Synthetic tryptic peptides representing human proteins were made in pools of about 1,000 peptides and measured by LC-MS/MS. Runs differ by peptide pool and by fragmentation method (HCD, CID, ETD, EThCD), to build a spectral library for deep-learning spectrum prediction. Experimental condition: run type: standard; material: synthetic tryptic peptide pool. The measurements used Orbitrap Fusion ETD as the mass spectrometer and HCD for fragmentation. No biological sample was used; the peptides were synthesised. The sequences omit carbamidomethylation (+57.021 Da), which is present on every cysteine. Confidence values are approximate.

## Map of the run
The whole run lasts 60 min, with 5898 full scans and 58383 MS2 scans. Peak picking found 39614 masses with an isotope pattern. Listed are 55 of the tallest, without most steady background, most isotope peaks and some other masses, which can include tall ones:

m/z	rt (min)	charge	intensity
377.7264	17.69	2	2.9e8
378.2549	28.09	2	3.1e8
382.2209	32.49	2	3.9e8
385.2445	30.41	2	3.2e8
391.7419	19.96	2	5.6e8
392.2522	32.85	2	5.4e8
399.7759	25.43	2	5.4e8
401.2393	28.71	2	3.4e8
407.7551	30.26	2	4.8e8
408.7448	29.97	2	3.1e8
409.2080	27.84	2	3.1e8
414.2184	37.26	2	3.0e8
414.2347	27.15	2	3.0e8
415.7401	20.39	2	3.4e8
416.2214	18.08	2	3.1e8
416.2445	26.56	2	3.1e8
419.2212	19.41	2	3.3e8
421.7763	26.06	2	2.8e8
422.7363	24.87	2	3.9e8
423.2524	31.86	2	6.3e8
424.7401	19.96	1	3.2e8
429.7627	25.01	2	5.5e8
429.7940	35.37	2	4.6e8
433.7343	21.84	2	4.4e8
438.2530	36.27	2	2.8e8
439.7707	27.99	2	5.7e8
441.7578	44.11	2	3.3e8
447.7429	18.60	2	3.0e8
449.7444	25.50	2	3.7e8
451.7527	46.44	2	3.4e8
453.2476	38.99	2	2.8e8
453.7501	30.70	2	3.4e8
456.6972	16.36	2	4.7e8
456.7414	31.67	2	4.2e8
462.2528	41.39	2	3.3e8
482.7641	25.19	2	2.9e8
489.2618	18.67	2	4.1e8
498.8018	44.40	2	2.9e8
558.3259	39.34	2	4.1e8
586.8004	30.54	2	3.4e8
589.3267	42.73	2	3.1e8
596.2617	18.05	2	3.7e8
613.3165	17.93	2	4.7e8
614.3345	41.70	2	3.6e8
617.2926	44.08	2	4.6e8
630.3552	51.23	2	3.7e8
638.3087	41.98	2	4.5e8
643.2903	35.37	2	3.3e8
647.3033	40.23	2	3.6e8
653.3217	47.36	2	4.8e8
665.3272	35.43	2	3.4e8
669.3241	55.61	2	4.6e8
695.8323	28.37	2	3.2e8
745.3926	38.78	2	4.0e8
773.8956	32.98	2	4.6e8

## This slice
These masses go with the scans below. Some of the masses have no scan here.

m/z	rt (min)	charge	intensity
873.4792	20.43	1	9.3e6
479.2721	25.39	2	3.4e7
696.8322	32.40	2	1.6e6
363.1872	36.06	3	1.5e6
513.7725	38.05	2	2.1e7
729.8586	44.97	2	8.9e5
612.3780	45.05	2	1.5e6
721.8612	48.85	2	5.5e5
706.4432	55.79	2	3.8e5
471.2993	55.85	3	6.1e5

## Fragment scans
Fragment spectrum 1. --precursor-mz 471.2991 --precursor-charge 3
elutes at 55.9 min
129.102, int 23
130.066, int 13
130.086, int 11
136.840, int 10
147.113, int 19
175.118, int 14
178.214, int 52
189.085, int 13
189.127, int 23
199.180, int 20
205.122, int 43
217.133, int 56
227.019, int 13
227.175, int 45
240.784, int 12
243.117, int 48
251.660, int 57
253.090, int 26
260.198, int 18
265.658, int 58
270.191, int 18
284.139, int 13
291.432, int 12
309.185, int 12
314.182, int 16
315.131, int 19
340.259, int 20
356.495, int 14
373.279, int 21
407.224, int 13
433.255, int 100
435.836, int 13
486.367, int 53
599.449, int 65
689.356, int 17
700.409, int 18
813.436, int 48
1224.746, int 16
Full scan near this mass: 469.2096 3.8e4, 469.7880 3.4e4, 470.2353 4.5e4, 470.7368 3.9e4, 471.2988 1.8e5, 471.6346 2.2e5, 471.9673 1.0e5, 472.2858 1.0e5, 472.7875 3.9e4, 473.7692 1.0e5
Peptide: LRYPPWLLLLK - near certain
Annotated peaks:
- 433.255: b3
- 599.449: y5
- 265.658: b4++
- 217.133: b3++
- 486.367: y4
- 813.436: b6
- 227.175: int(LL)
- 129.102: y1-H2O
- 373.279: y3
- 199.180: int(LL-CO)
- 340.259: int(LLL)
- 147.113: y1
- 270.191: b2
- 260.198: y2
- 314.182: b5++
- 407.224: b6++
- 284.139: int(PW)
- 130.086: y1-NH3

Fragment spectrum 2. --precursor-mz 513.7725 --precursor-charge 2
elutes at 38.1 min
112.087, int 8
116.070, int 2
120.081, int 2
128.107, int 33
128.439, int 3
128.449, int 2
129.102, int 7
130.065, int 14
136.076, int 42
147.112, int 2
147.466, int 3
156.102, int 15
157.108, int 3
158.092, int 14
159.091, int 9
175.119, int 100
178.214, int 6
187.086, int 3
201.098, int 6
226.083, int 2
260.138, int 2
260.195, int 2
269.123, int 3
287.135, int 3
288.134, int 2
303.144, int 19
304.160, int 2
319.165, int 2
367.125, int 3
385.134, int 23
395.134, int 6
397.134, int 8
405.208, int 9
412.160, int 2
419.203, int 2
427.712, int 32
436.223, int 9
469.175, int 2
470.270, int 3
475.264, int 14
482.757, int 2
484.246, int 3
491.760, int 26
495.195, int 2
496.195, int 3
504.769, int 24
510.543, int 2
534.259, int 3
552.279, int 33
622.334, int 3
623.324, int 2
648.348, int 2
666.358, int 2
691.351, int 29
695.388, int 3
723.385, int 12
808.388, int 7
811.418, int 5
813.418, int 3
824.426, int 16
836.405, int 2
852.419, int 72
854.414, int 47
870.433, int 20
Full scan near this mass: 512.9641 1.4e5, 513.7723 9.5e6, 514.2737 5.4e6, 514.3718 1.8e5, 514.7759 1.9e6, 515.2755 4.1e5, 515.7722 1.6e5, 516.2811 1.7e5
Peptide: (+42.01)-LYRFTER - very likely
Annotated peaks:
- 175.119: y1
- 852.419: b6
- 854.414: y6-NH3
- 136.076: immonium Y
- 552.279: y4
- 128.107: a1
- 427.712: y6-NH3++
- 691.351: y5-NH3
- 504.769: p-H2O++
- 824.426: a6
- 156.102: b1
- 158.092: y1-NH3
- 475.264: b3
- 723.385: b5
- 405.208: y3
- 436.223: y6++
- 112.087: immonium R-NH3
- 695.388: a5
- 287.135: y2-NH3
- 622.334: b4
- 157.108: y1-H2O
- 304.160: y2
- 120.081: immonium F
- 319.165: b2

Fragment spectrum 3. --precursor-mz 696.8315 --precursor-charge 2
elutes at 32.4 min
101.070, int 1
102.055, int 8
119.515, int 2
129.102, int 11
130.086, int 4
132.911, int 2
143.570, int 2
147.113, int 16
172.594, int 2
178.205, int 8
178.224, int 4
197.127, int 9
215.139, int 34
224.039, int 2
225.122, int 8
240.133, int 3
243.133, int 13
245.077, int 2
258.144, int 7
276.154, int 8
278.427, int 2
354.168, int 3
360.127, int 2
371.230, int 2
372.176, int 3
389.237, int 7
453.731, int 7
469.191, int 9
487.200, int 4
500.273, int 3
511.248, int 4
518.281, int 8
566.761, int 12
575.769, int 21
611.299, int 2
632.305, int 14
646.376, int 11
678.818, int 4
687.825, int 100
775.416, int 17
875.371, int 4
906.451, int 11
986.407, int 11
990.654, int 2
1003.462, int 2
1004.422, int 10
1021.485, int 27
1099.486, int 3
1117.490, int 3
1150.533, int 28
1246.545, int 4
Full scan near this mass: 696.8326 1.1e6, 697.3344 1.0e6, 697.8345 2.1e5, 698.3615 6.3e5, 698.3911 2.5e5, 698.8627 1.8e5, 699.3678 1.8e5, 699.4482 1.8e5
Peptide: ELEDMEKELEK - near certain
Annotated peaks:
- 687.825: p-H2O++
- 215.139: a2
- 1150.533: y9
- 1021.485: y8
- 575.769: y9++
- 775.416: y6
- 147.113: y1
- 632.305: y10++
- 243.133: b2
- 566.761: y9-H2O++
- 646.376: y5
- 906.451: y7
- 129.102: y1-H2O
- 986.407: b8-H2O
- 1004.422: b8
- 469.191: b4-H2O
- 518.281: y4
- 276.154: y2
- 225.122: b2-H2O
- 102.055: a1
- 258.144: y2-H2O
- 389.237: y3
- 453.731: y7++
- 511.248: y8++
- 487.200: b4
- 130.086: y1-NH3
- 875.371: b7
- 1246.545: b10
- 1099.486: b9-H2O
- 1117.490: b9
- 354.168: b3-H2O
- 500.273: y4-H2O
- 372.176: b3
- 1003.462: y8-H2O
- 245.077: int(ED)
- 371.230: y3-H2O

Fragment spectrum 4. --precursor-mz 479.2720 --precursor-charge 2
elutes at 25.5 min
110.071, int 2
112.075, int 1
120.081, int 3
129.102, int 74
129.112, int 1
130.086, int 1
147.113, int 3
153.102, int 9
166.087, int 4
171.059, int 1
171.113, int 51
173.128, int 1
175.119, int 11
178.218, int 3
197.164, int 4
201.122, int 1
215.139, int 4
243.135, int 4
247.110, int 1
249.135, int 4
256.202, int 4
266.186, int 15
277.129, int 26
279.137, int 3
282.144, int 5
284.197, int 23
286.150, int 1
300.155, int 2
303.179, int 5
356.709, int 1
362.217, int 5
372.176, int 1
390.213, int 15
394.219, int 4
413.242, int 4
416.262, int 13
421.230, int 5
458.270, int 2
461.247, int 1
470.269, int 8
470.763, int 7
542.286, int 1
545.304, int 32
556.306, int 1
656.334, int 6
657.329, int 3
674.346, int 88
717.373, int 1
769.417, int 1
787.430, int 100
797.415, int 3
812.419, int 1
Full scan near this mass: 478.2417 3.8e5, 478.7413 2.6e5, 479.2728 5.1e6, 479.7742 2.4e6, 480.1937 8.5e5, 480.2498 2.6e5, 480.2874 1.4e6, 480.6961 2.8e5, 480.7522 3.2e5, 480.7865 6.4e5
Peptide: (+42.01)-KIEELQR - toss-up; (+42.01)-KLEELQR - toss-up
Mass alone cannot separate the I and L versions.
Annotated peaks, taking the likeliest candidate:
- 787.430: y6
- 674.346: y5
- 171.113: b1
- 545.304: y4
- 284.197: b2
- 266.186: b2-H2O
- 416.262: y3
- 175.119: y1
- 470.269: p-H2O++
- 470.763: p-NH3++
- 656.334: y5-H2O
- 303.179: y2
- 215.139: int(IE-CO)
- 243.135: int(IE)
- 413.242: b3
- 256.202: a2
- 394.219: y6++
- 286.150: y2-NH3
- 769.417: y6-H2O
- 372.176: int(IEE)
- 542.286: b4

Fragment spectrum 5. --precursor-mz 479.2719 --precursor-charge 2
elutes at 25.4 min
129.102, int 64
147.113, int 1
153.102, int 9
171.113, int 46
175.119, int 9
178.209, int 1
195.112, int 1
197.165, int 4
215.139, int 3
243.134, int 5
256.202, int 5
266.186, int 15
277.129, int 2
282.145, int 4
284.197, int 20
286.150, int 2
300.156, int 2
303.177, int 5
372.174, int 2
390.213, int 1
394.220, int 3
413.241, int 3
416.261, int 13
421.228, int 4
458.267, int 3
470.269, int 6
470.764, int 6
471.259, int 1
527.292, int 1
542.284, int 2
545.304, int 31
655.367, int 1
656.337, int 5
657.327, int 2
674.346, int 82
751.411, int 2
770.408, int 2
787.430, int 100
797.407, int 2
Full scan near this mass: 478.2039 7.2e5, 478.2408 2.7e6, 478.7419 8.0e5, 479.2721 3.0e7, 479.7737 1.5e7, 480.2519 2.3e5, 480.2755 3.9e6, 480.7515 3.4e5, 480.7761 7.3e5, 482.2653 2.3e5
Peptide: (+42.01)-KIEELQR - toss-up; (+42.01)-KLEELQR - toss-up
Mass alone cannot separate the I and L versions.
Annotated peaks, taking the likeliest candidate:
- 787.430: y6
- 674.346: y5
- 171.113: b1
- 545.304: y4
- 284.197: b2
- 266.186: b2-H2O
- 416.261: y3
- 175.119: y1
- 470.269: p-H2O++
- 243.134: int(IE)
- 656.337: y5-H2O
- 303.177: y2
- 256.202: a2
- 215.139: int(IE-CO)
- 394.220: y6++
- 413.241: b3
- 770.408: y6-NH3
- 286.150: y2-NH3
- 372.174: int(IEE)
- 542.284: b4
- 527.292: y4-H2O
- 655.367: b5

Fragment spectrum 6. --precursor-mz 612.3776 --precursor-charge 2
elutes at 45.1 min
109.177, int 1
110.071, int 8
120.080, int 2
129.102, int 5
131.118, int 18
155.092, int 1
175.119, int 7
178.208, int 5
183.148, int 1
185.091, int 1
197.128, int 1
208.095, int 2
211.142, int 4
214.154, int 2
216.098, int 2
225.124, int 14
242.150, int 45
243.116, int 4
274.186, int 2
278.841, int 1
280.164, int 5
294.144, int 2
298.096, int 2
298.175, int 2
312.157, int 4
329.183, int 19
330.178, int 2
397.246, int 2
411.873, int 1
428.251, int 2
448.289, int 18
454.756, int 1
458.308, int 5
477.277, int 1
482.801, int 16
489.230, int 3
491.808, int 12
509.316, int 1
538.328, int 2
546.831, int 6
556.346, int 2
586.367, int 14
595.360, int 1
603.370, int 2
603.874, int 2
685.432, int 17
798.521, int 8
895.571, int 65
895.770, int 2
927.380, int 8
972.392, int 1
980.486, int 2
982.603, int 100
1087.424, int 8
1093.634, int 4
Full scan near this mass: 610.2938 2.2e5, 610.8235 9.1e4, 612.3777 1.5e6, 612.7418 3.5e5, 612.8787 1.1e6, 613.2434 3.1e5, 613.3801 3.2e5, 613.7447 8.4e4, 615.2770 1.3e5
Peptide: LQSPLVQALVR - near certain
Annotated peaks:
- 982.603: y9
- 895.571: y8
- 242.150: b2
- 329.183: b3
- 448.289: y8++
- 685.432: y6
- 482.801: y9-H2O++
- 225.124: b2-NH3
- 586.367: y5
- 491.808: y9++
- 798.521: y7
- 175.119: y1
- 546.831: y10-H2O++
- 458.308: y4
- 280.164: int(SPL-H2O)
- 1093.634: y10-NH3
- 211.142: int(PL)
- 312.157: b3-NH3
- 214.154: a2
- 216.098: int(QS)
- 603.874: p-H2O++ isotope
- 397.246: int(SPLV)
- 603.370: p-H2O++
- 298.175: int(SPL)
- 274.186: y2
- 183.148: int(PL-CO)
- 185.091: int(SP)

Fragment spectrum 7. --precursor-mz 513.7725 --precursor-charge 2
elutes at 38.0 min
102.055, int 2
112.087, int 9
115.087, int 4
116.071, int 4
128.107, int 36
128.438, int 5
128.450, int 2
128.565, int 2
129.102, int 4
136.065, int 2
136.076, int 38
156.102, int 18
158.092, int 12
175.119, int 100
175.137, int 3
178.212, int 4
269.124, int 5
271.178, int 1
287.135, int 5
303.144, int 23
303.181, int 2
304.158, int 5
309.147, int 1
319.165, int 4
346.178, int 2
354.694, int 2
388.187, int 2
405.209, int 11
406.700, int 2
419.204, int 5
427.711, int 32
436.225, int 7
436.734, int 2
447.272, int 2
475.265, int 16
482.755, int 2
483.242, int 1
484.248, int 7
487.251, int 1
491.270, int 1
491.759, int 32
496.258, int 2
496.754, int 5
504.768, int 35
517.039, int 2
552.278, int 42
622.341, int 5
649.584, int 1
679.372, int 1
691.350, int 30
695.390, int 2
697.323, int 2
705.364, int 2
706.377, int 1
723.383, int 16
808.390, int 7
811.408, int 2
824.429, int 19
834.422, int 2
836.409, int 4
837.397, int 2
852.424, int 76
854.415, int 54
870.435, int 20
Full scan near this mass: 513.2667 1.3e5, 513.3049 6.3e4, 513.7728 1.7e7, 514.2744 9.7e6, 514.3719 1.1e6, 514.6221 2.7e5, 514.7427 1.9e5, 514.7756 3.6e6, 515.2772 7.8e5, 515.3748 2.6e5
The same precursor as scan 2 and at about the same time. Recurring here: scan 2's b4, b5, b6, y1, y2, y3, y4 and y6++.
Peptide: (+42.01)-LYRFTER - very likely
Annotated peaks:
- 175.119: y1
- 852.424: b6
- 854.415: y6-NH3
- 552.278: y4
- 136.076: immonium Y
- 128.107: a1
- 504.768: p-H2O++
- 427.711: y6-NH3++
- 691.350: y5-NH3
- 824.429: a6
- 156.102: b1
- 475.265: b3
- 723.383: b5
- 158.092: y1-NH3
- 405.209: y3
- 112.087: immonium R-NH3
- 436.225: y6++
- 304.158: y2
- 287.135: y2-NH3
- 622.341: b4
- 319.165: b2
- 346.178: y5-NH3++
- 447.272: a3
- 102.055: immonium E
- 834.422: b6-H2O
- 695.390: a5
- 354.694: y5++

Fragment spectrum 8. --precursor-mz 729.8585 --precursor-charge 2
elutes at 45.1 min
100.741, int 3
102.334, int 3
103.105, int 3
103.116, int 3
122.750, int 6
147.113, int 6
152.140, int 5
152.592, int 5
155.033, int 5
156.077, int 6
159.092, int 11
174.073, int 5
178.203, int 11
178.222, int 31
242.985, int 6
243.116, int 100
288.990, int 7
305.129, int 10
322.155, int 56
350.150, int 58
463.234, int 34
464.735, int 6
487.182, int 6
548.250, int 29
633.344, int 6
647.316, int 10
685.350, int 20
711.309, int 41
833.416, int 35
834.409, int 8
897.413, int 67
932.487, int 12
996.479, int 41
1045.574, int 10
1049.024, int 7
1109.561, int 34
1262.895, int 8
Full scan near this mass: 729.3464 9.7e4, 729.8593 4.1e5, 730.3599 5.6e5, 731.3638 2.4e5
Peptide: WYLVSVYPEM(+15.99)R - near certain
Annotated peaks:
- 897.413: y7
- 350.150: b2
- 322.155: y2
- 711.309: y5
- 996.479: y8
- 833.416: y7-CH4SO
- 1109.561: y9
- 463.234: b3
- 548.250: y4
- 932.487: y8-CH4SO
- 159.092: immonium W
- 305.129: y2-NH3
- 1045.574: y9-CH4SO
- 647.316: y5-CH4SO

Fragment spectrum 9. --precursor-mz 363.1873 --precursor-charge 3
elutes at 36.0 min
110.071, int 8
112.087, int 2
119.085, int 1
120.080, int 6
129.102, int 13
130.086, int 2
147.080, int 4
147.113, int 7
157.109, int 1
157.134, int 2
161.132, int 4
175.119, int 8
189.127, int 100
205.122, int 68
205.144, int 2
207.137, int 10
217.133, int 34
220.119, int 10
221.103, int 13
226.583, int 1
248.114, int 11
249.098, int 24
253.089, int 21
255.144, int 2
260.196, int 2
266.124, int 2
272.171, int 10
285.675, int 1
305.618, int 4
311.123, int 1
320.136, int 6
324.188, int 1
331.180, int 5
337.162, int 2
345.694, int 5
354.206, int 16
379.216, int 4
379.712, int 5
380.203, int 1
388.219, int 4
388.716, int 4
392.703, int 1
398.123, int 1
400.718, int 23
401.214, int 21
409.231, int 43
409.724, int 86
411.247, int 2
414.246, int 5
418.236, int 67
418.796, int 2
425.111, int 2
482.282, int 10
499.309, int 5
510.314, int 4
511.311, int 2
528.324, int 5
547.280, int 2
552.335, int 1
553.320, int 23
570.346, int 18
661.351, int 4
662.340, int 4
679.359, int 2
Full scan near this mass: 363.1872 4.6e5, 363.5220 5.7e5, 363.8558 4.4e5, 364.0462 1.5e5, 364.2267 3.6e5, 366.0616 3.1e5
Peptide: N(+0.98)HQHGLPQR - toss-up; NHQHGLPQR via the M+1 peak - long shot
A deamidated peptide is hard to tell from a heavier isotope of the unmodified one.
Annotated peaks, taking the likeliest candidate:
- 409.724: y7-NH3++
- 418.236: y7++
- 553.320: y5-NH3
- 253.089: b2
- 570.346: y5
- 354.206: y6++
- 110.071: immonium H
- 175.119: y1
- 345.694: y6-NH3++
- 112.087: immonium R-NH3
- 157.109: y1-H2O
- 285.675: y5++

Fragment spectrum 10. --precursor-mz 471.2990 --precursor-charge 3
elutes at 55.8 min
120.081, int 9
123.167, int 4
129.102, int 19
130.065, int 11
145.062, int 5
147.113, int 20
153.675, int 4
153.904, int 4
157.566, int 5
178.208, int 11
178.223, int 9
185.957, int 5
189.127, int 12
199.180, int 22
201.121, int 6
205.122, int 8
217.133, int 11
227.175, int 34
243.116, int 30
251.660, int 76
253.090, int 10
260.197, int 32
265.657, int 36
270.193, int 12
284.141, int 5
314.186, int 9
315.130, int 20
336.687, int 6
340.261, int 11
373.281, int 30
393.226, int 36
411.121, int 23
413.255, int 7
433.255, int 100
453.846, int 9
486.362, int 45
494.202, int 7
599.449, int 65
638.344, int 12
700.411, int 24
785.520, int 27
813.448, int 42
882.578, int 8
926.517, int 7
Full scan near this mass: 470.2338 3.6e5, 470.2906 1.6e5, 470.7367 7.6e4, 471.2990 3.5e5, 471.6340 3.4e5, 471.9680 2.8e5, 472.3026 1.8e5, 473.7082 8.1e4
The same precursor as scan 1 and at about the same time. Recurring here: that scan's b4++, b5++, b6, y1, y2, y3, y4 and y5.
Peptide: LRYPPWLLLLK - near certain
Annotated peaks:
- 433.255: b3
- 599.449: y5
- 486.362: y4
- 813.448: b6
- 265.657: b4++
- 227.175: int(LL)
- 260.197: y2
- 373.281: y3
- 785.520: y6
- 199.180: int(LL-CO)
- 147.113: y1
- 129.102: y1-H2O
- 270.193: b2
- 340.261: int(LLL)
- 217.133: b3++
- 314.186: b5++
- 882.578: y7
- 413.255: int(WLL)
- 926.517: b7
- 284.141: int(PW)

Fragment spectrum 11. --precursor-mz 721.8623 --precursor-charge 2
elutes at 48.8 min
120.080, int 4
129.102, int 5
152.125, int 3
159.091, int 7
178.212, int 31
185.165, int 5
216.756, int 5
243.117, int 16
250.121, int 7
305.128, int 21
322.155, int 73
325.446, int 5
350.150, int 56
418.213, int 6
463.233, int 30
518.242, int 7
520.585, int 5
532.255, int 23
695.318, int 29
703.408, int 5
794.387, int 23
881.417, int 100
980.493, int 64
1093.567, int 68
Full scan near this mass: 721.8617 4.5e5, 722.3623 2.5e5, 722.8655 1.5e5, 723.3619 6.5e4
Compared with scan 8, the neutral mass is about 15.99 Da lighter. The peaks in common include scan 8's b2 and b3. Moved by the same mass: scan 8's y4 to 532.255, y5 to 695.318, y7 to 881.417, y8 to 980.493, y9 to 1093.567.
Peptide: WYLVSVYPEMR - near certain
Annotated peaks:
- 881.417: y7
- 322.155: a2
- 1093.567: y9
- 980.493: y8
- 350.150: b2
- 463.233: b3
- 695.318: y5
- 794.387: y6
- 532.255: y4
- 159.091: immonium W

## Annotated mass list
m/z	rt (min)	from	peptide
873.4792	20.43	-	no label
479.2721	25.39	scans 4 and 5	(+42.01)-KIEELQR (I or L uncertain)
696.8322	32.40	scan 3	ELEDMEKELEK
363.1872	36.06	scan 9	N(+0.98)HQHGLPQR (uncertain)
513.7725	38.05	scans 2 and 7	(+42.01)-LYRFTER
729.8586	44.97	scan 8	WYLVSVYPEM(+15.99)R
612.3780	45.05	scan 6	LQSPLVQALVR
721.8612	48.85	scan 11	WYLVSVYPEMR
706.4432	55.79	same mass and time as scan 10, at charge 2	LRYPPWLLLLK
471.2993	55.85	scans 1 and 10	LRYPPWLLLLK